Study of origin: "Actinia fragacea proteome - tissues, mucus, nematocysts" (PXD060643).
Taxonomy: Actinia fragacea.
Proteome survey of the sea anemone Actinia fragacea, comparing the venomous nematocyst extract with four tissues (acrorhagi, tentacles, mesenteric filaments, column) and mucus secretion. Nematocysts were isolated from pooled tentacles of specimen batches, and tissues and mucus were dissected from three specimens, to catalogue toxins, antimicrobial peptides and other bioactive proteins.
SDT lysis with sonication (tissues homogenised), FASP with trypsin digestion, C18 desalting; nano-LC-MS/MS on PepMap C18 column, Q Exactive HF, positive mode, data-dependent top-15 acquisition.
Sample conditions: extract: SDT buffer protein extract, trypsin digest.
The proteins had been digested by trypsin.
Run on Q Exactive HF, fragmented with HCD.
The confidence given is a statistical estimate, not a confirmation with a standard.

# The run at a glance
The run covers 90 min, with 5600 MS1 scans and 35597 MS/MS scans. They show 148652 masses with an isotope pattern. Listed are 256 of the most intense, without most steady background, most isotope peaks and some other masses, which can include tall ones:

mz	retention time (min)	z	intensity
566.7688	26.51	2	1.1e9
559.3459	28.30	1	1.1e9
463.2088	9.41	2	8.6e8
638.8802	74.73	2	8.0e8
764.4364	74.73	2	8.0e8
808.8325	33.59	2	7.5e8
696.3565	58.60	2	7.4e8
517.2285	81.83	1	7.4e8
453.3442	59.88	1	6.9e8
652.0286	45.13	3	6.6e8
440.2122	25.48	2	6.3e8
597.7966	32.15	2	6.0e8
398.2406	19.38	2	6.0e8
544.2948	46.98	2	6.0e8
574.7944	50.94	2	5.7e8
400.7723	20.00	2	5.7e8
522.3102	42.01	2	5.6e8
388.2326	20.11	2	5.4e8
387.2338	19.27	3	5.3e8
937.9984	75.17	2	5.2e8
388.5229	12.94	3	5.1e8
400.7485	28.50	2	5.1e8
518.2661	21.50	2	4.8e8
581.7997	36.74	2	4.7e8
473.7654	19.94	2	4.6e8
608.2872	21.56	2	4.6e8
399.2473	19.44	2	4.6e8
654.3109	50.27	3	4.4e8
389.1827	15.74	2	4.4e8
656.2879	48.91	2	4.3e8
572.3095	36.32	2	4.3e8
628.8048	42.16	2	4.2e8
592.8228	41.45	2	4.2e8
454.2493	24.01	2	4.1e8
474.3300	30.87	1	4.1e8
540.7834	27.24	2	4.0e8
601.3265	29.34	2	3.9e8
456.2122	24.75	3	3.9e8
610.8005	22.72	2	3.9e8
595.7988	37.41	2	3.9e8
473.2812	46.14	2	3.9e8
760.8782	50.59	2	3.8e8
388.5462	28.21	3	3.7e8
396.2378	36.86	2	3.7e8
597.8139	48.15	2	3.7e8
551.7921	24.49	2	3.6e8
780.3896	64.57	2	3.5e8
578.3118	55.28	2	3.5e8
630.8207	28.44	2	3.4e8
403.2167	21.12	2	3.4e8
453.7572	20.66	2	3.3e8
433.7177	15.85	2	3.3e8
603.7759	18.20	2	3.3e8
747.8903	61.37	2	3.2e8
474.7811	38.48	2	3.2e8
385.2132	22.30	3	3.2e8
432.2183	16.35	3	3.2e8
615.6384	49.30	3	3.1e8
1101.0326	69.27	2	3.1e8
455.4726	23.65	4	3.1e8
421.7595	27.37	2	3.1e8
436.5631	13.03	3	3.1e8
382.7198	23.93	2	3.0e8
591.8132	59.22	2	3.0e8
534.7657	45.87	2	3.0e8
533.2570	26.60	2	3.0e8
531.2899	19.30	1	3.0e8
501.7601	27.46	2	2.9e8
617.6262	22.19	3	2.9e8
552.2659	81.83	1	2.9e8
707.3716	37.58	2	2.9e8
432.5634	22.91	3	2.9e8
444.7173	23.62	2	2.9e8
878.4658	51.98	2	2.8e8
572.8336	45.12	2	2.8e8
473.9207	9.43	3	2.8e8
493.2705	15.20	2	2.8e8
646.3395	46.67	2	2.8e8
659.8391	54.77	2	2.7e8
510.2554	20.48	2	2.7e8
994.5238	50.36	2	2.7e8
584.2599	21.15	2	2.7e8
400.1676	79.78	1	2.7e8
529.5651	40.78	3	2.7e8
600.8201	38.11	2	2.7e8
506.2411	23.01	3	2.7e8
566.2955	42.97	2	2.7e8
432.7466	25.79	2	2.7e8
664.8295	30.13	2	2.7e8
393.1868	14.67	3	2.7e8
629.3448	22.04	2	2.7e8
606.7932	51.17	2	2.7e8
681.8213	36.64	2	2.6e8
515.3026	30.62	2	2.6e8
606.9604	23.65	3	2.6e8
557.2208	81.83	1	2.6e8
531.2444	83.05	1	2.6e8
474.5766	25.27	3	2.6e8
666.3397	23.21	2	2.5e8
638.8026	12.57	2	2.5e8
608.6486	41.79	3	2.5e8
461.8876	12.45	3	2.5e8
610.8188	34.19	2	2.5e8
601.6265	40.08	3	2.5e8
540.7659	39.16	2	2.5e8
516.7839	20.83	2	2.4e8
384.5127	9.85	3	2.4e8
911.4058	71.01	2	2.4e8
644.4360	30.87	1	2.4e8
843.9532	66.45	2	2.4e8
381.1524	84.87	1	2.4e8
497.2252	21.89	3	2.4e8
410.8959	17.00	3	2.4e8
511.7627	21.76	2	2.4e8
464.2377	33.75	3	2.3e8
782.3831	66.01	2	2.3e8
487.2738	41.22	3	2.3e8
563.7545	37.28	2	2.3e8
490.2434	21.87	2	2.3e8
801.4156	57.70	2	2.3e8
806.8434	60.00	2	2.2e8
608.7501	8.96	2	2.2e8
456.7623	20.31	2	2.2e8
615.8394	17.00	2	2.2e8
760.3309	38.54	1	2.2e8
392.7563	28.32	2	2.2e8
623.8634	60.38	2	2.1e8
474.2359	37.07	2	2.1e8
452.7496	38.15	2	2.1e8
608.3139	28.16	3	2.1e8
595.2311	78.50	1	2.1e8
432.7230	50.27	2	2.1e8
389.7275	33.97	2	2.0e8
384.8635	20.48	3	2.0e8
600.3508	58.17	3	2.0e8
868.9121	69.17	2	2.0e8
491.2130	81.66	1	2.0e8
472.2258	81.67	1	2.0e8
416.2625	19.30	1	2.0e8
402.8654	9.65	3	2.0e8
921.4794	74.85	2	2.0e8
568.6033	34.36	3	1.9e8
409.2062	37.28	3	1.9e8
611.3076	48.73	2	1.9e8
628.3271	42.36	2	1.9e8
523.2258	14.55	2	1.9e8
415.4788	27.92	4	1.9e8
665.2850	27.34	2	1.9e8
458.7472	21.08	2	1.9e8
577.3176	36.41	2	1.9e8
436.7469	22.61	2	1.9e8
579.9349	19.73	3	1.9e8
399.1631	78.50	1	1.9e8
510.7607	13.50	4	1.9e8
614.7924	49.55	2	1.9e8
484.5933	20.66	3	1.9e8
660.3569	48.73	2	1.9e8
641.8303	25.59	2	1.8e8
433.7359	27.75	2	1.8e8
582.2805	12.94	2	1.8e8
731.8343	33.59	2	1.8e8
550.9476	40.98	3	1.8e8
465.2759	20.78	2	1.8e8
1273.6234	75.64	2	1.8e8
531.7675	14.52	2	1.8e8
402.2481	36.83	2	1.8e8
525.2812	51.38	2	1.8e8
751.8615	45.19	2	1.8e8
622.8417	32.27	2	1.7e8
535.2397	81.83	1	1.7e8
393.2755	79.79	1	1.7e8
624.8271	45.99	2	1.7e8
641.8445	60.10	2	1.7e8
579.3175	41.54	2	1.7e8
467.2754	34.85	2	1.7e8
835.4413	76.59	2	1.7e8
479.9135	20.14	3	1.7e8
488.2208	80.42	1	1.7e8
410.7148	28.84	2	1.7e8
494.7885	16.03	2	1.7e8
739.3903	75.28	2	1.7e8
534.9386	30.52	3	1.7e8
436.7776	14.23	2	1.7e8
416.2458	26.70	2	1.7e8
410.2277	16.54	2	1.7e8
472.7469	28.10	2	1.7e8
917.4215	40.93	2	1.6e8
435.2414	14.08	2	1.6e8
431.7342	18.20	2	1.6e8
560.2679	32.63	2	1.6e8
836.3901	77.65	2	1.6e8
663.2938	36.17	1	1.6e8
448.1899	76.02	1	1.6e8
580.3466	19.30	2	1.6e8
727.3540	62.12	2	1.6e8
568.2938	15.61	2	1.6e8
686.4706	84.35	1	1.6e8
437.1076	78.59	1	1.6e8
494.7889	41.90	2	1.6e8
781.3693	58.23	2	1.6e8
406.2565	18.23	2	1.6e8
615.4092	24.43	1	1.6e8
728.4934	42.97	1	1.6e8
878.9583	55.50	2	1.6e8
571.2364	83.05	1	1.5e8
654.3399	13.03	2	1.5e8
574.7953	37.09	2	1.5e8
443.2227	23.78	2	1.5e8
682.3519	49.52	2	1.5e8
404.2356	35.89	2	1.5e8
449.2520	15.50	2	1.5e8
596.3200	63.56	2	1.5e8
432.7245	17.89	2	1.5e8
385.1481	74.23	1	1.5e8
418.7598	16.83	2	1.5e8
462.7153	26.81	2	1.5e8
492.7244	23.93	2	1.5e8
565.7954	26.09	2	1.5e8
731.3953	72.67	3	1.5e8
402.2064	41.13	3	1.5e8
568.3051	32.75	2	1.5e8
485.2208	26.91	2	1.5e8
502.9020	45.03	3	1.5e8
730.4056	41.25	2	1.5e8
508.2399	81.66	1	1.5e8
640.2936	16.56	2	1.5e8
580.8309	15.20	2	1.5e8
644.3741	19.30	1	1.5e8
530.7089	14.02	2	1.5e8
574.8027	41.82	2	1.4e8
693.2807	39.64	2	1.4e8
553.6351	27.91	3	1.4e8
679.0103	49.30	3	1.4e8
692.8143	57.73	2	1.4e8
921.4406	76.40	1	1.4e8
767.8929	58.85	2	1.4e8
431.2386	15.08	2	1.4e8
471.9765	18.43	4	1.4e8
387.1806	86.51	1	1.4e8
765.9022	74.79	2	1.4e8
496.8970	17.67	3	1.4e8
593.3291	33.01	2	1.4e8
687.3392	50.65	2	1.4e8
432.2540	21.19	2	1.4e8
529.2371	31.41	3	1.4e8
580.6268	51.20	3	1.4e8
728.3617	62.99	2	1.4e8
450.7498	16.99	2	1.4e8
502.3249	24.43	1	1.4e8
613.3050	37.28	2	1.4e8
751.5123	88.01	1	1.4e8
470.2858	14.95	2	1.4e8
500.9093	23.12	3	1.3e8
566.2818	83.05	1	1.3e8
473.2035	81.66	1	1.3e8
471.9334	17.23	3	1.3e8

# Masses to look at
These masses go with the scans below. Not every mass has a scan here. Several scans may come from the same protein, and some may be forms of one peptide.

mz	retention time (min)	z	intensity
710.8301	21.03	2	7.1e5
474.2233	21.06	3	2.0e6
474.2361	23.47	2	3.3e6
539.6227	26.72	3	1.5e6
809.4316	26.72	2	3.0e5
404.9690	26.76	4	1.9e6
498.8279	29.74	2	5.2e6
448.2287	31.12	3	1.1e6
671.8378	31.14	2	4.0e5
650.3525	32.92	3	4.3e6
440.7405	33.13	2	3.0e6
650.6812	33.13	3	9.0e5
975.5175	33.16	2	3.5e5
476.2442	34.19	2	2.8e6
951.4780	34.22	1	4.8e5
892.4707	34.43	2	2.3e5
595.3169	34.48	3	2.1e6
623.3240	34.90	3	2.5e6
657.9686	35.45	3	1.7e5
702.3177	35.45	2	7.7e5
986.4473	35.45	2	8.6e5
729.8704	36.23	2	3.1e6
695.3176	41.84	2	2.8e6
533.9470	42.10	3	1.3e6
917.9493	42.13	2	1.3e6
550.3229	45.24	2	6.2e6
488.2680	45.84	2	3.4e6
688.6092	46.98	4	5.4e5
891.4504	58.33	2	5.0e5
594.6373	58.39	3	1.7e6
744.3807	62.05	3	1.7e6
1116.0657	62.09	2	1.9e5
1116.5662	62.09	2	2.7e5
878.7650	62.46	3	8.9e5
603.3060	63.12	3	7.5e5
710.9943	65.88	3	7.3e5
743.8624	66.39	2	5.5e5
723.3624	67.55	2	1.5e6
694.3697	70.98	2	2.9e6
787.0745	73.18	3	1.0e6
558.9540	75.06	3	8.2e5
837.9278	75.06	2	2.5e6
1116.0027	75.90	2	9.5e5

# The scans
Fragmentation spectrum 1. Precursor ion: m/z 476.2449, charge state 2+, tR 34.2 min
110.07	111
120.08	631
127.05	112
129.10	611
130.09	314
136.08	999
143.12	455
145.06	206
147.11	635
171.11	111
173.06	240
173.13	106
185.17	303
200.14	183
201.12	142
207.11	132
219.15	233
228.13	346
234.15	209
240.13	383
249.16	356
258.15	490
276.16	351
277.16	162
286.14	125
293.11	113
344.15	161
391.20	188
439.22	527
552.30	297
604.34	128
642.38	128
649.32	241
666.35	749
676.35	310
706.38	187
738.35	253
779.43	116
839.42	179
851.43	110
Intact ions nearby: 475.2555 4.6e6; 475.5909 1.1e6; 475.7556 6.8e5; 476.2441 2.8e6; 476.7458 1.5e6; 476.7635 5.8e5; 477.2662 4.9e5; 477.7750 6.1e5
Assignments: y1 147.11, y2 276.16, y3 439.22, y4 552.30, y5 666.35, y6 779.43, b2 173.06, b3 286.14, y1-H2O 129.10, y1-NH3 130.09, y5-NH3 649.32, a2 145.06, a3 258.15, int GL-CO 143.12, int GL 171.11, int LN-CO 200.14, int LN 228.13, int LY-CO 249.16, int LY 277.16, int YE 293.11, int NLY 391.20, imm Y 136.08
Top candidate: DGLNLYEK (high, 99%)
Protein: Nesprin-1-like (LOC116308019, A0A6P8J3K3, Actinia tenebrosa)

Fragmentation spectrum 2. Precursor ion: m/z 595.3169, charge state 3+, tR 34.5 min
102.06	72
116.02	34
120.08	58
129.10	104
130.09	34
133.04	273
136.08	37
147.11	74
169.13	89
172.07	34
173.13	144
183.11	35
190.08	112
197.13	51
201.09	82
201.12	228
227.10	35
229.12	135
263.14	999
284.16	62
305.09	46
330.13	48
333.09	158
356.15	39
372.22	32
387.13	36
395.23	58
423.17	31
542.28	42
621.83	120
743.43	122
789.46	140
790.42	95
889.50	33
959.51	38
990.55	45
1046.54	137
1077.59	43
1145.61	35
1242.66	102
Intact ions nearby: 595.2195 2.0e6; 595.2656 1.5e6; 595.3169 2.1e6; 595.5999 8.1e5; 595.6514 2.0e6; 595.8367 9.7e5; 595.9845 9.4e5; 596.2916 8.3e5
Assignments: y1 147.11, y6 743.43, y6 2+ 372.22, y8 959.51, y9 1046.54, y10 1145.61, y11 1242.66, y11 2+ 621.83, b2 229.12, b5 542.28, y1-H2O 129.10, y1-NH3 130.09, a2 201.12, int PVS 284.16, int EAE 330.13, int EPE 356.15, imm E 102.06
Top candidate: VEAELPVSSEPEEIKK (fairly high, 90%)
Protein: Nesprin-1-like (LOC116308019, A0A6P8J3K3, Actinia tenebrosa)

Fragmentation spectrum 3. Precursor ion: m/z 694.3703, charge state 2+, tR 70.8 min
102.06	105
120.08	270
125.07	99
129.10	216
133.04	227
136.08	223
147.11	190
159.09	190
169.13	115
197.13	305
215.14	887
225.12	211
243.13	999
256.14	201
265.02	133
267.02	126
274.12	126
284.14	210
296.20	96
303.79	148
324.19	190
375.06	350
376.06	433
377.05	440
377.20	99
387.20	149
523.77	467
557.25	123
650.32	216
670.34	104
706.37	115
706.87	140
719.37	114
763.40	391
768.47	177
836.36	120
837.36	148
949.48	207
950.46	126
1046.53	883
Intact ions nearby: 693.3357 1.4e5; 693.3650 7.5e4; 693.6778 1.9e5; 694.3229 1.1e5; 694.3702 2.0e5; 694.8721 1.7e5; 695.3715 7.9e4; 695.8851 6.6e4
Assignments: y1 147.11, y3 377.20, y5 650.32, y6 763.40, y7 949.48, y8 1046.53, y8 2+ 523.77, b2 243.13, y1-H2O 129.10, b2-H2O 225.12, b3-H2O 324.19, a1 102.06, a2 215.14, int VP-CO 169.13, int VP 197.13, int PW-CO 256.14, int LC(cam) 274.12, int PW 284.14, int LC(cam)I 387.20, int PWLC(cam) 557.25, int PWLC(cam)I 670.34, imm C(cam) 133.04, imm W 159.09
Top candidate: ELVPWLC(cam)ITEK (high, 99%)
Protein: Nesprin-1-like (LOC116308019, A0A6P8J3K3, Actinia tenebrosa)

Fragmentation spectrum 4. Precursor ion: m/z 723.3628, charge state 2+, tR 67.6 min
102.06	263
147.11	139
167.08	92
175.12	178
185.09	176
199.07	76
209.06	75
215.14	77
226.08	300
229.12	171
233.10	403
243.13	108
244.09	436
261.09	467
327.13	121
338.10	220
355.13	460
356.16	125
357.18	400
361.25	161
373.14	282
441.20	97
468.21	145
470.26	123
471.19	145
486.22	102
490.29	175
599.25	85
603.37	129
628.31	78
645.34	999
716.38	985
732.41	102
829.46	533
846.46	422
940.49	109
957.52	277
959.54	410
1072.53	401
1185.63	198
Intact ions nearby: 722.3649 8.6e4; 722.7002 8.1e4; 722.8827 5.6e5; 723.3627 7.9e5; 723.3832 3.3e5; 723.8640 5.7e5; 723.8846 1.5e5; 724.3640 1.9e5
Assignments: y1 175.12, y5 645.34, y6 716.38, y7 829.46, y8 957.52, y10 1185.63, b2 261.09, y5-NH3 628.31, y8-NH3 940.49, y8-H2O 2+ 470.26, b3-H2O 356.16, b4-H2O 471.19, b5-H2O 599.25, a1 102.06, a2 233.10, int LD 229.12, int LDQ 357.18
Top candidate: EMLDQLAPLMER (high, 99%)
Protein: Nesprin-1-like (LOC116308019, A0A6P8J3K3, Actinia tenebrosa)
Probably co-isolated: ENELLNEIETLK (2+), giving y1 147.11, b2 244.09, y3 361.25, b3 373.14, b4 486.22, y4 490.29, y5 603.37, y6 732.41, y7 846.46, y8 959.54

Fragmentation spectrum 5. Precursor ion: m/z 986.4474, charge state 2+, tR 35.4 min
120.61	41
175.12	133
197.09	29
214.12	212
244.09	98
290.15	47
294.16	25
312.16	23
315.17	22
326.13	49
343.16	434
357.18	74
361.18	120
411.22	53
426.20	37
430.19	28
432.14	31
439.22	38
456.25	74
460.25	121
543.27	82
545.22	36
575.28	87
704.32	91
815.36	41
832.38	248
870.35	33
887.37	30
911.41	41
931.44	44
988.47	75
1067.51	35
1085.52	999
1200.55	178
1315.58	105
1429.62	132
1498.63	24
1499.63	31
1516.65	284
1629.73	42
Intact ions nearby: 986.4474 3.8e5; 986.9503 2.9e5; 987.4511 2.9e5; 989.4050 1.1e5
Assignments: y1 175.12, y2 290.15, y3 361.18, y4 460.25, y5 575.28, y6 704.32, y7 832.38, y8 931.44, y9 988.47, y10 1085.52, y11 1200.55, y12 1315.58, y13 1429.62, y14 1516.65, y15 1629.73, b2 214.12, b3 343.16, b4 456.25, b8 887.37, y10-H2O 1067.51, y14-H2O 1498.63, y14-NH3 1499.63, b2-NH3 197.09, b3-NH3 326.13, b4-NH3 439.22, b8-NH3 870.35, a3 315.17, int NE 244.09, int NEL 357.18, int LSND 430.19, int SNDD 432.14
Top candidate: VNELSNDDPGVQEDVADR (high, 99%)
Protein: Nesprin-1-like (LOC116308019, A0A6P8J3K3, Actinia tenebrosa)

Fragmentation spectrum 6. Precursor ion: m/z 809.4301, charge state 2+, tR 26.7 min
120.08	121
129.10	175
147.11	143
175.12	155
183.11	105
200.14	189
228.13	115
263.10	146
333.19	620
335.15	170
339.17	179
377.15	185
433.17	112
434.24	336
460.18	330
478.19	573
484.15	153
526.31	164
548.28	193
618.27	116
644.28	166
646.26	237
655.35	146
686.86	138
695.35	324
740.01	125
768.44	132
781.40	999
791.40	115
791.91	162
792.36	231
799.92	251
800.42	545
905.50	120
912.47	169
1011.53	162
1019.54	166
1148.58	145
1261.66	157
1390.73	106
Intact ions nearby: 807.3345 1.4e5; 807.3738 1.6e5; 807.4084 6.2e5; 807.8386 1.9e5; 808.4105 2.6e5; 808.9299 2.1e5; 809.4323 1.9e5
Assignments: y1 175.12, y4 526.31, y5 655.35, y6 768.44, y7 905.50, y8 1019.54, y9 1148.58, y10 1261.66, b2 228.13, y11-NH3 2+ 686.86, b3-NH3 339.17, a2 200.14, p-H2O 2+ 799.92, p-NH3 2+ 800.42
Top candidate: QVQLENHLEHLTR isolated at M+1 (high, 99%)
Protein: Nesprin-1-like (LOC116308019, A0A6P8J3K3, Actinia tenebrosa)

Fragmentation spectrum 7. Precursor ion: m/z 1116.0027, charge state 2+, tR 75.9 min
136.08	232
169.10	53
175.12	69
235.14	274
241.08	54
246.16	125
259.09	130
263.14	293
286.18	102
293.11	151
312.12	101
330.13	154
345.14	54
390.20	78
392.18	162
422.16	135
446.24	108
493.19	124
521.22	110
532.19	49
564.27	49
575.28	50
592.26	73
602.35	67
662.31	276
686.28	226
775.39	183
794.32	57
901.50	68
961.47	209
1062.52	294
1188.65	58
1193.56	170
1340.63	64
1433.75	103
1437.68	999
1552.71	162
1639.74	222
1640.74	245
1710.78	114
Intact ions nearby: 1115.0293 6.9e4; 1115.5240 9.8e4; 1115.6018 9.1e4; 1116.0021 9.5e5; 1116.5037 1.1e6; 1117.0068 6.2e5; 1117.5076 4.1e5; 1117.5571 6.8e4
Assignments: y1 175.12, y2 246.16, y4 446.24, y5 575.28, y6 662.31, y7 775.39, y8 961.47, y9 1062.52, y10 1193.56, y11 1340.63, y12 1437.68, y13 1552.71, y14 1639.74, y15 1710.78, b2 263.14, b3 392.18, b4 521.22, b5 592.26, b7 794.32, a2 235.14, a5 564.27, int EE-H2O 241.08, int EE 259.09, int YE 293.11, int EEA-H2O 312.12, int EEA 330.13, int YEE 422.16, int YEEA 493.19, imm Y 136.08, y14 isotope 1640.74
Top candidate: VYEEASDPFMTWLSEAEAR (high, 99%)
Protein: Nesprin-1-like (LOC116308019, A0A6P8J3K3, Actinia tenebrosa)

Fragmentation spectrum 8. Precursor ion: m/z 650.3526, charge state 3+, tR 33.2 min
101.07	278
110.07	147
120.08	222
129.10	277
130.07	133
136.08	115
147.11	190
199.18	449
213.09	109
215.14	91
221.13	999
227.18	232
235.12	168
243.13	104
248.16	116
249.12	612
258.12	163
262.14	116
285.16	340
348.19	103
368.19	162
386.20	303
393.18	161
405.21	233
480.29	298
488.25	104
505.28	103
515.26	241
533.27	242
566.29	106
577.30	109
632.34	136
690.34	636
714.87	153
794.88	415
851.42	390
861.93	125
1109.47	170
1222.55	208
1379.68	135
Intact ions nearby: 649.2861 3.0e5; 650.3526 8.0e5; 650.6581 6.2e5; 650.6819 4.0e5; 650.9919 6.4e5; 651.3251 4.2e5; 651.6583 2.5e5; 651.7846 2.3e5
Assignments: y1 147.11, y2 248.16, y10 2+ 577.30, y12 1379.68, y12 2+ 690.34, y15 2+ 861.93, b2 227.18, y1-H2O 129.10, a2 199.18, imm H 110.07
Top candidate: ILETLPEGPEHDKLETK (fairly high, 90%)
Protein: Nesprin-1-like (LOC116308019, A0A6P8J3K3, Actinia tenebrosa)

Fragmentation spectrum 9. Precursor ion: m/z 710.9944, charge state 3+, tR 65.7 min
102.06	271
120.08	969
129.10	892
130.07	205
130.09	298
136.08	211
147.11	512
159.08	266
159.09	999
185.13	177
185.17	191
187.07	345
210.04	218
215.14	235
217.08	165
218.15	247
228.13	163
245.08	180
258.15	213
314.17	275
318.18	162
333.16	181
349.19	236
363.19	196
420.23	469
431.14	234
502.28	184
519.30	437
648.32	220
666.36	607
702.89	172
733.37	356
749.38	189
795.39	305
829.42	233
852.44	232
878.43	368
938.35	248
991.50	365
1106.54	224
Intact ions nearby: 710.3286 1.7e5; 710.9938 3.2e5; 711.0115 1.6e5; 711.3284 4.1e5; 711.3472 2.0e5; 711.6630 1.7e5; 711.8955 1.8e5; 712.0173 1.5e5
Assignments: y1 147.11, y2 218.15, y3 349.19, y4 420.23, y5 519.30, y6 666.36, y7 852.44, b7 938.35, y1-H2O 129.10, y1-NH3 130.09, int DE-CO 217.08, int LN 228.13, int DE 245.08, int KE 258.15, int FVA 318.18, imm E 102.06, imm F 120.08, imm W 159.09
Top candidate: FKEC(cam)DEELNNWFVAMAK (high, 99%)
Protein: Nesprin-1-like (LOC116308019, A0A6P8J3K3, Actinia tenebrosa)

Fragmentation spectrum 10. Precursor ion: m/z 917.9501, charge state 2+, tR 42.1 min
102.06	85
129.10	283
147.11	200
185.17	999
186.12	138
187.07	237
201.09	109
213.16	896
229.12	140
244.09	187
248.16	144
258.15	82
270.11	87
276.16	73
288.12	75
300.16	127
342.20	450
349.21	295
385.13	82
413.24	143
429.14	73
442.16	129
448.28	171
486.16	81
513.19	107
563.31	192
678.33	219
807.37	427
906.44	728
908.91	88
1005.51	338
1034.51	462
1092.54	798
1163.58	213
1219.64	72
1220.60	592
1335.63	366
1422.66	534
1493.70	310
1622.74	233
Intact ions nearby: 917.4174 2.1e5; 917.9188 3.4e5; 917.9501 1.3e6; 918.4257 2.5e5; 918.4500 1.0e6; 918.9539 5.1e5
Assignments: y1 147.11, y2 248.16, y3 349.21, y4 448.28, y5 563.31, y6 678.33, y7 807.37, y8 906.44, y9 1005.51, y10 1092.54, y11 1163.58, y12 1220.60, y13 1335.63, y14 1422.66, y15 1493.70, y16 1622.74, b2 213.16, b3 342.20, b4 413.24, y1-H2O 129.10, a2 185.17, int EA 201.09, int VE 229.12, int DGA 244.09, int ASV 258.15, int EAS-H2O 270.11, int EAS 288.12, int VEA 300.16, imm E 102.06
Top candidate: LVEASDGASVVEDDVTTK (high, 99%)
Protein: Nesprin-1-like (LOC116308019, A0A6P8J3K3, Actinia tenebrosa)

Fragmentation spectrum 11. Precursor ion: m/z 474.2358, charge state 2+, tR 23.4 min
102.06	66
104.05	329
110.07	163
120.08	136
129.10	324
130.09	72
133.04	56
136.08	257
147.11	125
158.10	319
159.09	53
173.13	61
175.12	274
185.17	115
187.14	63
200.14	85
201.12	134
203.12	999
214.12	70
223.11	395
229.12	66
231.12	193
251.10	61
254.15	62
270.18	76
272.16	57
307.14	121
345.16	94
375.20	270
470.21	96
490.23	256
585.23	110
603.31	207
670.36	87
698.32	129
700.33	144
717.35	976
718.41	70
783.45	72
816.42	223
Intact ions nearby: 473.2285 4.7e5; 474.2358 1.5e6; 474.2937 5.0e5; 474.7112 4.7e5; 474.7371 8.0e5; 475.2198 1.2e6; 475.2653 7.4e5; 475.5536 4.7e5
Assignments: y1 175.12, y3 375.20, y4 490.23, y5 603.31, y6 717.35, y7 816.42, b2 231.12, b3 345.16, y6-NH3 700.33, a2 203.12, int LD-CO 201.12, int VN 214.12, int LD 229.12, imm E 102.06, imm M 104.05
Top candidate: MVNLDAER (high, 99%)
Protein: Nesprin-1-like (LOC116308019, A0A6P8J3K3, Actinia tenebrosa)

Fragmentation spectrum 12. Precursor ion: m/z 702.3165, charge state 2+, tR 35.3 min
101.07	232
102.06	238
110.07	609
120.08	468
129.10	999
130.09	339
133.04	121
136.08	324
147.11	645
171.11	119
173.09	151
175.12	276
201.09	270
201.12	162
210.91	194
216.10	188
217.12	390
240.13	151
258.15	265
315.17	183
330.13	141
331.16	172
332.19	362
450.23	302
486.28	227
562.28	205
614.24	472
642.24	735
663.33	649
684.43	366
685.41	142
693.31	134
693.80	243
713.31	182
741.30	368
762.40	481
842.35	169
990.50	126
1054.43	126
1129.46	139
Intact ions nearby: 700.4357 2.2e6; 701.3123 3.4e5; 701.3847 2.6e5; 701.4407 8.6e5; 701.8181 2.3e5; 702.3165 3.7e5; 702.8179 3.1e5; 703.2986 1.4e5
Assignments: y1 147.11, y3 332.19, y5 562.28, y6 663.33, y7 762.40, y8 2+ 450.23, b5 642.24, b6 741.30, b7 842.35, b10 1129.46, y1-H2O 129.10, y1-NH3 130.09, y2-NH3 258.15, y3-NH3 315.17, b9-H2O 1054.43, a5 614.24, a6 713.31, p-H2O 2+ 693.31, p-NH3 2+ 693.80, int VT 201.12, imm Q 101.07, imm E 102.06, imm H 110.07, imm F 120.08
Top candidate: (pyro)-QMFDHVTTEGQK (high, 99%)
Protein: Nesprin-1-like (LOC116308019, A0A6P8J3K3, Actinia tenebrosa)

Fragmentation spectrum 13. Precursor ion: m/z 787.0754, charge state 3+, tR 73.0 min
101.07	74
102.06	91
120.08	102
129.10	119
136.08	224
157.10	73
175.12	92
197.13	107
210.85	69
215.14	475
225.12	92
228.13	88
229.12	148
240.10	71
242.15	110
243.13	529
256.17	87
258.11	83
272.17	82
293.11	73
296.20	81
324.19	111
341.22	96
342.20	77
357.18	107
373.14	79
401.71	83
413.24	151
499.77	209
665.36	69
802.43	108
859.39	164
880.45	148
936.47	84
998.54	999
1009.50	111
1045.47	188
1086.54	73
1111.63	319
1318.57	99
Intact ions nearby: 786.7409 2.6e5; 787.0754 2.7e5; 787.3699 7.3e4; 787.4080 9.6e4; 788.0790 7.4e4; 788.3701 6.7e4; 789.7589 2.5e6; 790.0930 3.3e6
Assignments: y1 175.12, y5 665.36, y6 802.43, y6 2+ 401.71, y8 998.54, y8 2+ 499.77, y9 1111.63, y14 2+ 880.45, b2 243.13, b3 342.20, b2-H2O 225.12, b3-H2O 324.19, a1 102.06, a2 215.14, int PV 197.13, int NI 228.13, int VE 229.12, int EQ-H2O 240.10, int EQ 258.11, int YE 293.11, int NIL 341.22, int VEQ 357.18, int EEN 373.14, imm Q 101.07, imm F 120.08, imm Y 136.08
Top candidate: ELVEQYEENILPVHELFTR isolated at M+1 (fairly high, 90%)
Protein: Nesprin-1-like (LOC116308019, A0A6P8J3K3, Actinia tenebrosa)

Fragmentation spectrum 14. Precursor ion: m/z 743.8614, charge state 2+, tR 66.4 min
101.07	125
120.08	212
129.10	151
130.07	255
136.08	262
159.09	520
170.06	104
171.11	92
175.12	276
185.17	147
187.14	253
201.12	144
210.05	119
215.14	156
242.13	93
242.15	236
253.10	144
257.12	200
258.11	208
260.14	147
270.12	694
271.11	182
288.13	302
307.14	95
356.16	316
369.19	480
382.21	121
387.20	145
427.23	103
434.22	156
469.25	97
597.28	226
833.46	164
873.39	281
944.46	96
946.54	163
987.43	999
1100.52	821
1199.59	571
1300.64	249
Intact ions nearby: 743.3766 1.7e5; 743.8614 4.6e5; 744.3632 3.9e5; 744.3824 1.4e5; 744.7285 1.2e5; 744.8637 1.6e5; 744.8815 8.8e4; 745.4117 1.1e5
Assignments: y1 175.12, y3 434.22, y4 597.28, y6 873.39, y7 987.43, y8 1100.52, y9 1199.59, y10 1300.64, b2 288.13, b3 387.20, b2-H2O 270.12, b3-H2O 369.19, a2 260.14, int TV 201.12, imm F 120.08, imm Y 136.08, imm W 159.09
Top candidate: WTVINEFYC(cam)VR (high, 99%)
Protein: Nesprin-1-like (LOC116308019, A0A6P8J3K3, Actinia tenebrosa)

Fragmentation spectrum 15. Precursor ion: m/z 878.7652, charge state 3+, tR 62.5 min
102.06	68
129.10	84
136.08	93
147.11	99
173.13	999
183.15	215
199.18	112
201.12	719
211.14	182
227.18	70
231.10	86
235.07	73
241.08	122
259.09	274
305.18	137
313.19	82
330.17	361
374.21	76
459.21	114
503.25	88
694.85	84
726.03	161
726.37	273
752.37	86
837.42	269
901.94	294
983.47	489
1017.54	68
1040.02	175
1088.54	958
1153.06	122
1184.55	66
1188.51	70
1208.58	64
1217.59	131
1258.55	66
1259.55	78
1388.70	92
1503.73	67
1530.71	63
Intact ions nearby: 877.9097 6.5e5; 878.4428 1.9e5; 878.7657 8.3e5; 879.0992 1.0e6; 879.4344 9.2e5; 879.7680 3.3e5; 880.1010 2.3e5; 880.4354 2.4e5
Assignments: y1 147.11, y3 305.18, y9 1017.54, y12 1388.70, y12 2+ 694.85, y13 1503.73, y13 2+ 752.37, y15 2+ 837.42, y16 2+ 901.94, y17 2+ 983.47, y18 2+ 1040.02, y19 2+ 1088.54, y20 2+ 1153.06, y21 2+ 1217.59, b2 201.12, b3 330.17, b4 459.21, y1-H2O 129.10, y21-H2O 2+ 1208.58, a2 173.13, int PL-CO 183.15, int PL 211.14, int EE-CO 231.10, int EE-H2O 241.08, int EE 259.09, int PLY 374.21, int EPLY 503.25, imm E 102.06, imm Y 136.08
Top candidate: SLEEPLYEGIDLEEGREELQSAK (high, 99%)
Protein: Nesprin-1-like (LOC116308019, A0A6P8J3K3, Actinia tenebrosa)

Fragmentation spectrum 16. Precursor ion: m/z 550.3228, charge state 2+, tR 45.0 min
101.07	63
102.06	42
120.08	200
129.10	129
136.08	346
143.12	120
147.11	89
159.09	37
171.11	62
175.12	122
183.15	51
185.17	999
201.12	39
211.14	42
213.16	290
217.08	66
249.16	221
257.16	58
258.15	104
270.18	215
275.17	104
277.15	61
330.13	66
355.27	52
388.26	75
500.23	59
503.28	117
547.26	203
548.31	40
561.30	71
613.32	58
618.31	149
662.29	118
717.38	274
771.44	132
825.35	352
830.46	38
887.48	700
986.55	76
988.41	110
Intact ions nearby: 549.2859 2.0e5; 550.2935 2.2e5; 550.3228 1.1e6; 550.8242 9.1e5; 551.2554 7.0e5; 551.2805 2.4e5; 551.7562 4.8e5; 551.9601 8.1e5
Assignments: y1 147.11, y2 275.17, y3 388.26, y4 503.28, y5 618.31, y6 717.38, y7 830.46, y8 887.48, y9 986.55, b2 213.16, b3 270.18, y1-H2O 129.10, y2-H2O 257.16, y2-NH3 258.15, a2 185.17, int GI-CO 143.12, int GI 171.11, int VDD 330.13, imm Q 101.07
Top candidate: LVGIVDDLQK (high, 99%)
Protein: Nesprin-1-like (LOC116308019, A0A6P8J3K3, Actinia tenebrosa)
Probably co-isolated: LYYDWADR (2+), giving y1 175.12, b2 277.15, y4 547.26, y5 662.29, y6 825.35, y7 988.41

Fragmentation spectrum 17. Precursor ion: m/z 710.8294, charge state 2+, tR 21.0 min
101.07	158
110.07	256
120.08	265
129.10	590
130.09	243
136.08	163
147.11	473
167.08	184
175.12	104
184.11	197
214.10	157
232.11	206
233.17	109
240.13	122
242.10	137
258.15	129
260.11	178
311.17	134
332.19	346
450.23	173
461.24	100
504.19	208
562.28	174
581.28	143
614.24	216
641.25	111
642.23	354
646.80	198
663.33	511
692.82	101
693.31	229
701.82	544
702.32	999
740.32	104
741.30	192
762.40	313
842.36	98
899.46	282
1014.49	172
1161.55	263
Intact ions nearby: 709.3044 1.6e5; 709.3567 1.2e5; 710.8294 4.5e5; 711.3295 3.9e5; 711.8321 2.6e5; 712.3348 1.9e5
Against scan 12, the neutral mass is about 17.03 Da heavier. Recurring here: scan 12's y1, y3, y5, y6, y7 and y8 2+.
Assignments: y1 147.11, y3 332.19, y4 461.24, y5 562.28, y6 663.33, y7 762.40, y8 899.46, y8 2+ 450.23, y9 1014.49, y10 1161.55, y10 2+ 581.28, y11 2+ 646.80, b2 260.11, y1-H2O 129.10, y1-NH3 130.09, y2-NH3 258.15, b2-H2O 242.10, b4-H2O 504.19, b5-H2O 641.25, b5-NH3 642.23, b6-H2O 740.32, b6-NH3 741.30, b7-NH3 842.36, a1 101.07, a2 232.11, p-H2O 2+ 701.82, p-NH3 2+ 702.32, imm H 110.07, imm F 120.08
Top candidate: QMFDHVTTEGQK (high, 99%)
Protein: Nesprin-1-like (LOC116308019, A0A6P8J3K3, Actinia tenebrosa)

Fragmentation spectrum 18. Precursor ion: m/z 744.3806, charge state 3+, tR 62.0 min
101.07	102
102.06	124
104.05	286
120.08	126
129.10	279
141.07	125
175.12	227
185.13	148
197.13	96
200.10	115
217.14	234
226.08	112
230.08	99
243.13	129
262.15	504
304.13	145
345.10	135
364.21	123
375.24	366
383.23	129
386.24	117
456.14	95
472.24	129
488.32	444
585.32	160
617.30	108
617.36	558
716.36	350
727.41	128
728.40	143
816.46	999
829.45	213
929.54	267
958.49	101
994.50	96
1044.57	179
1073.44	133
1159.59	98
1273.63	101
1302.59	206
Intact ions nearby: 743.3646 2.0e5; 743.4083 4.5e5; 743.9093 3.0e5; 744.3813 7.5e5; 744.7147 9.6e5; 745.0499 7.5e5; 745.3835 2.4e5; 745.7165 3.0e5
Assignments: y1 175.12, y2 262.15, y3 375.24, y4 488.32, y5 617.36, y7 816.46, y8 929.54, y9 1044.57, y10 1159.59, y11 1273.63, b5 617.30, b6 716.36, b7 829.45, b8 958.49, b11 1302.59, y6-H2O 727.41, y6-NH3 728.40, y6-H2O 2+ 364.21, a2 217.14, int LA 185.13, int AQ 200.10, int ND 230.08, int IE 243.13, int NDD 345.10, int KEDV 472.24, imm Q 101.07, imm E 102.06, imm M 104.05
Top candidate: MLKEDVIENDDLAQELISR (high, 99%)
Protein: Nesprin-1-like (LOC116308019, A0A6P8J3K3, Actinia tenebrosa)

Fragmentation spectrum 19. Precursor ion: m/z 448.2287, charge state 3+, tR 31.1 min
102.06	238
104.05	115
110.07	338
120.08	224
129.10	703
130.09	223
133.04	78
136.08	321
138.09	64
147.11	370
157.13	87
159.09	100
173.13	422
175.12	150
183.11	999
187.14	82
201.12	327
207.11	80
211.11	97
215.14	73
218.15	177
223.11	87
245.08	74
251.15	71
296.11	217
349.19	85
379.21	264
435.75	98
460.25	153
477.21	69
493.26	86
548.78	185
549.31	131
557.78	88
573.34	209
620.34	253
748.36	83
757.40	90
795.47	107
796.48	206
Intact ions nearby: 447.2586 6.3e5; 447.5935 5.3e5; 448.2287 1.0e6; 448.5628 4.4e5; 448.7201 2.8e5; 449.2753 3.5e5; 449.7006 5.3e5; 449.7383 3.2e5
Assignments: y1 147.11, y2 218.15, y3 349.19, y6 620.34, y7 757.40, y7 2+ 379.21, y8 2+ 435.75, y9 2+ 493.26, y10 2+ 557.78, y1-H2O 129.10, y1-NH3 130.09, y10-H2O 2+ 548.78, b2-H2O 211.11, a1 102.06, a2 201.12, int ED 245.08, int LH 251.15, imm M 104.05, imm H 110.07
Top candidate: EVEDLHASLMAK (high, 99%)
Protein: Nesprin-1-like (LOC116308019, A0A6P8J3K3, Actinia tenebrosa)

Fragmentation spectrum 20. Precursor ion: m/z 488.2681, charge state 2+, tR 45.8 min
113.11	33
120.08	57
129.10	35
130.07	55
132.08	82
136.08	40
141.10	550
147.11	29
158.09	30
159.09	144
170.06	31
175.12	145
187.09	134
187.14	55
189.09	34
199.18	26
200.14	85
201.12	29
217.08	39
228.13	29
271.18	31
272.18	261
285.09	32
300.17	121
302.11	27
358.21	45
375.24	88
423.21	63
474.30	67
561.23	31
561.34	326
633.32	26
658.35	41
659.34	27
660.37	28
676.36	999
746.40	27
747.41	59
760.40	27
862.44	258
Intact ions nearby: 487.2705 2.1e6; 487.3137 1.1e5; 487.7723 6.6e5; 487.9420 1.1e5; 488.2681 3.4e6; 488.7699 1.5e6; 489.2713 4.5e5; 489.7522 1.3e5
Assignments: y1 175.12, y3 375.24, y4 474.30, y5 561.34, y6 676.36, y7 862.44, b2 300.17, y1-NH3 158.09, y2-NH3 271.18, y3-NH3 358.21, y6-H2O 658.35, y6-NH3 659.34, y7-NH3 2+ 423.21, a2 272.18, int SL 201.12, int WD 302.11, imm W 159.09
Top candidate: LWDSVSLR (high, 99%)
Protein: Nesprin-1-like (LOC116308019, A0A6P8J3K3, Actinia tenebrosa)

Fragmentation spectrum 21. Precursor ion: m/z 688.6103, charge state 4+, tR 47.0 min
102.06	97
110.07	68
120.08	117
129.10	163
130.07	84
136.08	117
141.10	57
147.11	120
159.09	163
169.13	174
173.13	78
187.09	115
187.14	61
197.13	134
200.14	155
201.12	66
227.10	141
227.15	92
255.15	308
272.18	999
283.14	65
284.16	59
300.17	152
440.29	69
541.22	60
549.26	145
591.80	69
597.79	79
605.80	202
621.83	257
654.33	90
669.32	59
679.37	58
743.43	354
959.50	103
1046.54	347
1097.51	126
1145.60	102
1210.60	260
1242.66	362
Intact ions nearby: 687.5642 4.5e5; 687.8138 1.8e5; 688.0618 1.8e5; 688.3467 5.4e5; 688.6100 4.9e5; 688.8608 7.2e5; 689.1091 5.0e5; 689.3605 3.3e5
Compared with scan 2, this peptide measures about 967.48 Da heavier. Recurring here: scan 2's y1, y6, y8, y9, y10, y11 and y11 2+.
Assignments: y1 147.11, y6 743.43, y8 959.50, y9 1046.54, y10 1145.60, y11 1242.66, y11 2+ 621.83, b2 300.17, y1-H2O 129.10, a2 272.18, int PV-CO 169.13, int PV 197.13, int PE 227.10, int PVS 284.16, int PEGQE 541.22, int PEGQEK 669.32, imm E 102.06, imm W 159.09
Top candidate: WIPEGQEKVEAELPVSSEPEEIKK (fairly high, 90%)
Protein: Nesprin-1-like (LOC116308019, A0A6P8J3K3, Actinia tenebrosa)

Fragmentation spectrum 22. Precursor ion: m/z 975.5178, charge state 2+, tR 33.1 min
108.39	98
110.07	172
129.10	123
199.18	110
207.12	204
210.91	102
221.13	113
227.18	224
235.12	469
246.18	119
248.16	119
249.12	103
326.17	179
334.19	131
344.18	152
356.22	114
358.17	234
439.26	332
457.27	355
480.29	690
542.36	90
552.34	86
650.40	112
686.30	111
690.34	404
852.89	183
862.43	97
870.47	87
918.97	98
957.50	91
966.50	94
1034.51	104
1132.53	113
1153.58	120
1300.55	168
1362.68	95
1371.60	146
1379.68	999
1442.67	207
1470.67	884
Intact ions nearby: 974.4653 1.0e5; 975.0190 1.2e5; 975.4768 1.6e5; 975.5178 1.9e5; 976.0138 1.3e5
Assignments: y2 248.16, y7 870.47, y10 1153.58, y12 1379.68, y12 2+ 690.34, b2 227.18, b3 356.22, b4 457.27, y1-H2O 129.10, b4-H2O 439.26, b5-H2O 552.34, a2 199.18, p-NH3 2+ 966.50, int LET-H2O 326.17, int LET 344.18, imm H 110.07
Top candidate: ILETLPEGPEHDKLETK isolated at M+1 (fairly high, 90%)
Protein: Nesprin-1-like (LOC116308019, A0A6P8J3K3, Actinia tenebrosa)

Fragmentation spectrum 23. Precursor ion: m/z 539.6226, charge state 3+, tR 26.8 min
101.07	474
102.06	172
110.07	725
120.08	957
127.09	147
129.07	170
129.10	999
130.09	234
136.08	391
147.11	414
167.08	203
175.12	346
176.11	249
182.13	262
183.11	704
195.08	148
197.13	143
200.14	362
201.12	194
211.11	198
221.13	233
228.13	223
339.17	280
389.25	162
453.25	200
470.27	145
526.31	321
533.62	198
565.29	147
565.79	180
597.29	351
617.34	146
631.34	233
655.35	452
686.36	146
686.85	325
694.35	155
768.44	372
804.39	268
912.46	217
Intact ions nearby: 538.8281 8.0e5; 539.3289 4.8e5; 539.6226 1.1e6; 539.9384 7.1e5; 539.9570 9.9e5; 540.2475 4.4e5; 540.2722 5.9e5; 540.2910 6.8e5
Assignments: y1 175.12, y3 389.25, y4 526.31, y5 655.35, y6 768.44, y7 2+ 453.25, y10 2+ 631.34, b2 228.13, y9-H2O 2+ 565.79, y11-H2O 2+ 686.36, y11-NH3 2+ 686.85, b2-NH3 211.11, b3-NH3 339.17, b6-H2O 694.35, a1 101.07, a2 200.14, p-H2O 3+ 533.62, imm E 102.06, imm H 110.07
Top candidate: QVQLENHLEHLTR (high, 99%)
Protein: Nesprin-1-like (LOC116308019, A0A6P8J3K3, Actinia tenebrosa)

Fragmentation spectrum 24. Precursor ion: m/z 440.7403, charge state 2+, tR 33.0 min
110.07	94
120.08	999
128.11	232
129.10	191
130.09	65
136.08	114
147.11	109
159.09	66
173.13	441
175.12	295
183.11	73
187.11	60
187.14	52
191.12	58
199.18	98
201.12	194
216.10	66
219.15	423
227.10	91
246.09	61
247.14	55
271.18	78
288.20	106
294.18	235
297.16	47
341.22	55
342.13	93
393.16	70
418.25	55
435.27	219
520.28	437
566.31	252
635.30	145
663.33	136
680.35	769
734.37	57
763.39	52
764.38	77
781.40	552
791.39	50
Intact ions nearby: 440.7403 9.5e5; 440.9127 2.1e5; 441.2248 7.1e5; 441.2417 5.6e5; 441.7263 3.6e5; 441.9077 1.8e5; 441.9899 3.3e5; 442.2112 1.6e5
Assignments: y1 175.12, y2 288.20, y3 435.27, y4 566.31, y5 680.35, y6 781.40, b2 201.12, y2-NH3 271.18, y3-NH3 418.25, y5-NH3 663.33, y6-H2O 763.39, y6-NH3 764.38, b2-H2O 183.11, b3-H2O 297.16, a2 173.13, int TN 216.10, int NM 246.09, int NMF 393.16, imm F 120.08
Top candidate: VTNMFIR (fairly high, 95%)
Protein: Nesprin-1-like (LOC116308019, A0A6P8J3K3, Actinia tenebrosa)

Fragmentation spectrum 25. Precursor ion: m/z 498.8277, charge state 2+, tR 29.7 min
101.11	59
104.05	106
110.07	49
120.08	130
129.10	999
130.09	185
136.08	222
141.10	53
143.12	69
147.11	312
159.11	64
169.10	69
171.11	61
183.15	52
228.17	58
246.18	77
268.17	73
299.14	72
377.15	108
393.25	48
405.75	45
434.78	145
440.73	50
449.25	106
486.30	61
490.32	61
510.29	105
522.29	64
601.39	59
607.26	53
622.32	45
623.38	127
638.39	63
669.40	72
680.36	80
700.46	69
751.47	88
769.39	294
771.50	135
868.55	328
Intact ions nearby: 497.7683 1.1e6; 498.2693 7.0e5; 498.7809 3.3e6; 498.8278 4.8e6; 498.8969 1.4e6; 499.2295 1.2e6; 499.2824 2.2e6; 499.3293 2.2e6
Assignments: y1 147.11, y2 246.18, y5 601.39, y6 700.46, y7 771.50, y8 868.55, y8 2+ 434.78, b6 638.39, b7 751.47, y1-H2O 129.10, y1-NH3 130.09, y2-H2O 228.17, a1 101.11, p-NH3 2+ 490.32, int PAV 268.17, int PAVLE 510.29, int PAVLEL 623.38
Top candidate: KPAVLELVK (high, 99%)
Protein: Nesprin-1-like (LOC116308019, A0A6P8J3K3, Actinia tenebrosa)

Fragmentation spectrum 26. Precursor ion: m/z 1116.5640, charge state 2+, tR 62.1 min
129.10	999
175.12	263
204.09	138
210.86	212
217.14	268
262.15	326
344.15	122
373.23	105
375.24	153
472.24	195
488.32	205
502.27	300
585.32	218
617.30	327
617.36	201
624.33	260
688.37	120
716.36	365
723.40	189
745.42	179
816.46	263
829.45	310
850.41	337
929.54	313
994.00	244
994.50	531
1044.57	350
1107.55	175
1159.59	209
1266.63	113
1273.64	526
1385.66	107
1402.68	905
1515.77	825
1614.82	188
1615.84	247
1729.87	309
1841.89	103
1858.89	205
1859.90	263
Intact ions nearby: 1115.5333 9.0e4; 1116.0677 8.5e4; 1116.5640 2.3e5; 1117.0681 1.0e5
Assignments: y1 175.12, y2 262.15, y3 375.24, y4 488.32, y5 617.36, y6 745.42, y7 816.46, y8 929.54, y9 1044.57, y10 1159.59, y11 1273.64, y12 1402.68, y13 1515.77, y14 1614.82, y15 1729.87, y16 1858.89, y17 2+ 994.00, b3 373.23, b4 502.27, b5 617.30, b6 716.36, b7 829.45, y12-NH3 1385.66, y16-NH3 1841.89, a2 217.14, a6 688.37, p-NH3 2+ 1107.55, int EDV 344.15, int KEDV 472.24, y17 2+ isotope 994.50, y16 isotope 1859.90
Top candidate: MLKEDVIENDDLAQELISR isolated at M+1 (high, 99%)
Protein: Nesprin-1-like (LOC116308019, A0A6P8J3K3, Actinia tenebrosa)

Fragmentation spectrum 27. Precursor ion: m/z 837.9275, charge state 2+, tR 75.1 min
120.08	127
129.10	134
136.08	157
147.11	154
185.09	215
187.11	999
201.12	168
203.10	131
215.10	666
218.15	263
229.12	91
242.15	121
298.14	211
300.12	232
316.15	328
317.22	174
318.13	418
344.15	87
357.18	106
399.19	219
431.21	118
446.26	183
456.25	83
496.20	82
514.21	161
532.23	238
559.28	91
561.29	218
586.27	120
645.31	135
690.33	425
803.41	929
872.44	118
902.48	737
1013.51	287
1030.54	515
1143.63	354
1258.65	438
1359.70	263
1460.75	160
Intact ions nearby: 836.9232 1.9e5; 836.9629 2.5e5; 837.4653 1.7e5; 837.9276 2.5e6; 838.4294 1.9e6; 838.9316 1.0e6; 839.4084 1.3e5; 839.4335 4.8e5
Assignments: y1 147.11, y2 218.15, y3 317.22, y4 446.26, y5 561.29, y6 690.33, y7 803.41, y8 902.48, y9 1030.54, y10 1143.63, y11 1258.65, y12 1359.70, y13 1460.75, b2 215.10, b3 316.15, b5 532.23, b6 645.31, b8 872.44, y1-H2O 129.10, y2-NH3 201.12, y9-NH3 1013.51, b3-H2O 298.14, b4-H2O 399.19, b5-H2O 514.21, a2 187.11, int TT-H2O 185.09, int TT 203.10, int DL 229.12, int LQ 242.15, int TTD-H2O 300.12, int TTD 318.13, int DEV 344.15, int DLQ 357.18, int TTDL 431.21, int DLQV 456.25
Top candidate: DVTTDLQVIEDEVAK (high, 99%)
Protein: Nesprin-1-like (LOC116308019, A0A6P8J3K3, Actinia tenebrosa)

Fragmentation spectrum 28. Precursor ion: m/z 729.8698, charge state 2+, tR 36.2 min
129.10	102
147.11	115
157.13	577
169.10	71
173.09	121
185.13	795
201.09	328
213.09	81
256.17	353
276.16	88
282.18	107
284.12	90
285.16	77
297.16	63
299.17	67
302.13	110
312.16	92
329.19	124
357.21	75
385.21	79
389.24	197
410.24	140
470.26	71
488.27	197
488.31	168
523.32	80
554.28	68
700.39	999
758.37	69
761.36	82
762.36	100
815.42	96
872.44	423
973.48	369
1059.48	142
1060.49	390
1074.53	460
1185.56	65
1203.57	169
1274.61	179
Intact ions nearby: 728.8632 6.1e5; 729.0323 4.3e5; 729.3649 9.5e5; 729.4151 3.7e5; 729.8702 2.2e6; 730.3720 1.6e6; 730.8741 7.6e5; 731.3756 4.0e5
Assignments: y1 147.11, y2 276.16, y3 389.24, y4 488.31, y6 700.39, y7 815.42, y8 872.44, y9 973.48, y10 1074.53, y11 1203.57, y12 1274.61, b2 185.13, b3 256.17, b4 385.21, y1-H2O 129.10, y11-H2O 1185.56, a2 157.13, a4 357.21, int AE-CO 173.09, int AE 201.09, int DP 213.09, int AET-H2O 284.12, int AET 302.13, int PDV 312.16, int PDVLE 554.28
Top candidate: ALAETTGDPDVLEK (high, 99%)
Protein: Nesprin-1-like (LOC116308019, A0A6P8J3K3, Actinia tenebrosa)

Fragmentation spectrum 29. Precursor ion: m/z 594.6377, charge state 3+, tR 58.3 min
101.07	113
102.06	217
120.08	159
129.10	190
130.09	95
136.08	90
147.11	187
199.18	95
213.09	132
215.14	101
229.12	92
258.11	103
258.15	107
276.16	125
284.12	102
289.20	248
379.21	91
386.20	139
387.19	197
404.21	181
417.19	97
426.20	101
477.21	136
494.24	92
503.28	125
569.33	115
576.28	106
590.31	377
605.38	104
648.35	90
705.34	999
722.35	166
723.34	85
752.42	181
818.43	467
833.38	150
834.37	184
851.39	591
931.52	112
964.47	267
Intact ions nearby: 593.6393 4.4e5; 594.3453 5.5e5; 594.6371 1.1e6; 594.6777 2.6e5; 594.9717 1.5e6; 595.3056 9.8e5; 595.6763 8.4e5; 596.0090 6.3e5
Assignments: y1 147.11, y2 276.16, y3 404.21, y4 503.28, y5 590.31, y6 705.34, y7 818.43, y8 931.52, b3 379.21, b4 494.24, b6 722.35, b7 851.39, b7 2+ 426.20, b8 964.47, y1-H2O 129.10, y1-NH3 130.09, y2-H2O 258.15, y3-H2O 386.20, y3-NH3 387.19, b4-NH3 477.21, b5-NH3 576.28, b7-H2O 833.38, b7-NH3 834.37, b7-H2O 2+ 417.19, a1 101.07, int VE 229.12, int QE 258.11, imm E 102.06
Top candidate: QLHDVEELLDSVQEK (high, 99%)
Protein: Nesprin-1-like (LOC116308019, A0A6P8J3K3, Actinia tenebrosa)

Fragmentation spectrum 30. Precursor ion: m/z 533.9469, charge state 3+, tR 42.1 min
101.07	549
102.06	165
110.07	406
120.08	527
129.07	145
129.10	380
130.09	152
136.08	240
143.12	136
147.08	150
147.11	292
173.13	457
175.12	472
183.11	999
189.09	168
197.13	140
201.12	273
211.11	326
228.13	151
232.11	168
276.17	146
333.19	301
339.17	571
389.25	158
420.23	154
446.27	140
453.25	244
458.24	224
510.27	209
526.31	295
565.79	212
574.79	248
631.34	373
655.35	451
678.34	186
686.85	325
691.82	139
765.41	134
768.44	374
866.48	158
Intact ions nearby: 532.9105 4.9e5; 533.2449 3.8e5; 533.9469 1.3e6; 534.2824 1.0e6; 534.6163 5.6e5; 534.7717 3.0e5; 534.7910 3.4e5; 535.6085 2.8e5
Against scan 23, the neutral mass is about 17.03 Da lighter. Recurring here: that scan's y1, y3, y4, y5, y6, y7 2+ and y10 2+. Shifted by that mass: that scan's b2 to 211.11.
Assignments: y1 175.12, y2 276.17, y3 389.25, y4 526.31, y5 655.35, y6 768.44, y7 2+ 453.25, y8 2+ 510.27, y9 2+ 574.79, y10 2+ 631.34, b2 211.11, b3 339.17, y9-H2O 2+ 565.79, y11-NH3 2+ 686.85, a2 183.11, int VQ 228.13, imm Q 101.07, imm E 102.06, imm H 110.07
Top candidate: (pyro)-QVQLENHLEHLTR (high, 99%)
Protein: Nesprin-1-like (LOC116308019, A0A6P8J3K3, Actinia tenebrosa)

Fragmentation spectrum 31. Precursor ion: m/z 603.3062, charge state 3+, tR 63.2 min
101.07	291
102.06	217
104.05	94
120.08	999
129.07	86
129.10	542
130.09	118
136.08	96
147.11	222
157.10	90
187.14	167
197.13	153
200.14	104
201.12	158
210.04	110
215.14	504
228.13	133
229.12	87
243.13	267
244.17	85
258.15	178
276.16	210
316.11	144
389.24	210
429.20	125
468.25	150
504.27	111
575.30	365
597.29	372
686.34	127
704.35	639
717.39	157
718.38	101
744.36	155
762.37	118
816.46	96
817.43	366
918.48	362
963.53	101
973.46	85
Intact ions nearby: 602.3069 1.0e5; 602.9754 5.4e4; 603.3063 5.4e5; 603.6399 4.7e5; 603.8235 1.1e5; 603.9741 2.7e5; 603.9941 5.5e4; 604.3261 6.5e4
Assignments: y1 147.11, y2 276.16, y3 389.24, y4 504.27, y5 575.30, y6 704.35, y7 817.43, y8 918.48, b2 243.13, b6 762.37, y1-H2O 129.10, y1-NH3 130.09, y2-H2O 258.15, y6-H2O 686.34, b4-H2O 468.25, b6-H2O 744.36, b8-H2O 973.46, a1 102.06, a2 215.14, int DI-CO 201.12, int DI 229.12, int EAD 316.11, int LEAD 429.20, imm Q 101.07, imm F 120.08
Top candidate: ELKDEFQTLEADIEK (high, 99%)
Protein: Nesprin-1-like (LOC116308019, A0A6P8J3K3, Actinia tenebrosa)

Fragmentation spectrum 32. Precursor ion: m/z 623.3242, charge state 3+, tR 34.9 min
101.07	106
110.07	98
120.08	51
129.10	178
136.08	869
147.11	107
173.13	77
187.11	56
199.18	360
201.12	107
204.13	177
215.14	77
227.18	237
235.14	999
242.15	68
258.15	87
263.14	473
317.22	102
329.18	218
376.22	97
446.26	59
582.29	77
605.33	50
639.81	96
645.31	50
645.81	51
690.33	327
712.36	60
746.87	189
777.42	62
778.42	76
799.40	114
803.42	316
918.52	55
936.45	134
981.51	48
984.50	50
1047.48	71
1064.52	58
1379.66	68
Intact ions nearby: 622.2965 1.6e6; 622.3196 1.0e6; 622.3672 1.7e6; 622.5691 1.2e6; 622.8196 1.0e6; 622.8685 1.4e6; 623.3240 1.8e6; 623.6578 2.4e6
Assignments: y1 147.11, y2 204.13, y3 317.22, y4 446.26, y6 712.36, y7 799.40, y8 936.45, y10 2+ 582.29, y11 2+ 639.81, y12 1379.66, y12 2+ 690.33, y13 2+ 746.87, y14 2+ 803.42, b2 263.14, b3 376.22, y1-H2O 129.10, y2-NH3 187.11, y9-NH3 1047.48, a2 235.14, int LI-CO 199.18, int IT 215.14, int LI 227.18, imm Q 101.07, imm H 110.07, imm Y 136.08
Top candidate: YVLITDVQHSHEELGK (high, 99%)
Protein: Nesprin-1-like (LOC116308019, A0A6P8J3K3, Actinia tenebrosa)

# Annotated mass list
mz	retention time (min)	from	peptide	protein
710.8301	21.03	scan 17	QMFDHVTTEGQK	Nesprin-1-like (A0A6P8J3K3)
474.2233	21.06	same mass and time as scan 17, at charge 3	QMFDHVTTEGQK	Nesprin-1-like (A0A6P8J3K3)
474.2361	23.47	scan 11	MVNLDAER	Nesprin-1-like (A0A6P8J3K3)
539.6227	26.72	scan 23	QVQLENHLEHLTR	Nesprin-1-like (A0A6P8J3K3)
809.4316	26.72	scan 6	QVQLENHLEHLTR isolated at M+1	Nesprin-1-like (A0A6P8J3K3)
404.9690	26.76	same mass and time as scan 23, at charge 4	QVQLENHLEHLTR	Nesprin-1-like (A0A6P8J3K3)
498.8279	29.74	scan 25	KPAVLELVK	Nesprin-1-like (A0A6P8J3K3)
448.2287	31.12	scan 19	EVEDLHASLMAK	Nesprin-1-like (A0A6P8J3K3)
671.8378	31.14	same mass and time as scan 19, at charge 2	EVEDLHASLMAK	Nesprin-1-like (A0A6P8J3K3)
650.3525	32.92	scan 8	ILETLPEGPEHDKLETK	Nesprin-1-like (A0A6P8J3K3)
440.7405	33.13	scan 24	VTNMFIR	Nesprin-1-like (A0A6P8J3K3)
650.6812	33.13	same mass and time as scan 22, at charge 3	ILETLPEGPEHDKLETK isolated at M+1	Nesprin-1-like (A0A6P8J3K3)
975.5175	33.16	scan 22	ILETLPEGPEHDKLETK isolated at M+1	Nesprin-1-like (A0A6P8J3K3)
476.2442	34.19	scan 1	DGLNLYEK	Nesprin-1-like (A0A6P8J3K3)
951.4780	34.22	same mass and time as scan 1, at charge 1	DGLNLYEK	Nesprin-1-like (A0A6P8J3K3)
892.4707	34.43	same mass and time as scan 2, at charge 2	VEAELPVSSEPEEIKK	Nesprin-1-like (A0A6P8J3K3)
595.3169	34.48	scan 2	VEAELPVSSEPEEIKK	Nesprin-1-like (A0A6P8J3K3)
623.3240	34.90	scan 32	YVLITDVQHSHEELGK	Nesprin-1-like (A0A6P8J3K3)
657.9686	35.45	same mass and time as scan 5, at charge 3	VNELSNDDPGVQEDVADR	Nesprin-1-like (A0A6P8J3K3)
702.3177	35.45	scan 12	(pyro)-QMFDHVTTEGQK	Nesprin-1-like (A0A6P8J3K3)
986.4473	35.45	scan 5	VNELSNDDPGVQEDVADR	Nesprin-1-like (A0A6P8J3K3)
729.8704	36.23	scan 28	ALAETTGDPDVLEK	Nesprin-1-like (A0A6P8J3K3)
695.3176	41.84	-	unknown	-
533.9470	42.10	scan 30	(pyro)-QVQLENHLEHLTR	Nesprin-1-like (A0A6P8J3K3)
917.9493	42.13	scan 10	LVEASDGASVVEDDVTTK	Nesprin-1-like (A0A6P8J3K3)
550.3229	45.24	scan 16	LVGIVDDLQK	Nesprin-1-like (A0A6P8J3K3)
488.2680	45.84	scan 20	LWDSVSLR	Nesprin-1-like (A0A6P8J3K3)
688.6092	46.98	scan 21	WIPEGQEKVEAELPVSSEPEEIKK	Nesprin-1-like (A0A6P8J3K3)
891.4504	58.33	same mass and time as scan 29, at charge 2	QLHDVEELLDSVQEK	Nesprin-1-like (A0A6P8J3K3)
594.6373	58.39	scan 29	QLHDVEELLDSVQEK	Nesprin-1-like (A0A6P8J3K3)
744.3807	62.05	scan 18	MLKEDVIENDDLAQELISR	Nesprin-1-like (A0A6P8J3K3)
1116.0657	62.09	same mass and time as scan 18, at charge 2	MLKEDVIENDDLAQELISR	Nesprin-1-like (A0A6P8J3K3)
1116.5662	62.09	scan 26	MLKEDVIENDDLAQELISR isolated at M+1	Nesprin-1-like (A0A6P8J3K3)
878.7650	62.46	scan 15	SLEEPLYEGIDLEEGREELQSAK	Nesprin-1-like (A0A6P8J3K3)
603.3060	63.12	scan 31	ELKDEFQTLEADIEK	Nesprin-1-like (A0A6P8J3K3)
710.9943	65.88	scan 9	FKEC(cam)DEELNNWFVAMAK	Nesprin-1-like (A0A6P8J3K3)
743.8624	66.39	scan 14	WTVINEFYC(cam)VR	Nesprin-1-like (A0A6P8J3K3)
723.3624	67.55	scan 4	EMLDQLAPLMER	Nesprin-1-like (A0A6P8J3K3)
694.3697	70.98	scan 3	ELVPWLC(cam)ITEK	Nesprin-1-like (A0A6P8J3K3)
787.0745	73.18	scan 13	ELVEQYEENILPVHELFTR isolated at M+1	Nesprin-1-like (A0A6P8J3K3)
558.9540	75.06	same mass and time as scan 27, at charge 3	DVTTDLQVIEDEVAK	Nesprin-1-like (A0A6P8J3K3)
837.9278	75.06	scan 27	DVTTDLQVIEDEVAK	Nesprin-1-like (A0A6P8J3K3)
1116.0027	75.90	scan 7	VYEEASDPFMTWLSEAEAR	Nesprin-1-like (A0A6P8J3K3)

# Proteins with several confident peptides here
- Scans 1, 2, 3, 4, 5, 6, 7, 8, 9, 10, 11, 12, 13, 14, 15, 16, 17, 18, 19, 20, 21, 22, 23, 24, 25, 26, 27, 28, 29, 30, 31 and 32: 27 peptides of Nesprin-1-like (LOC116308019, A0A6P8J3K3, Actinia tenebrosa). These scans cover residues 5306-5317, 5331-5348, 5478-5489, 5584-5591, 6019-6029, 6060-6097, 6365-6398, 6427-6444, 6526-6554, 6585-6603, 6656-6670, 6721-6736, 6748-6756, 6760-6773, 7032-7042, 7055-7062, 7213-7219, 7231-7260, 7278-7292, 7395-7413, 7548-7555 and 7568-7586 of its 13081 residues.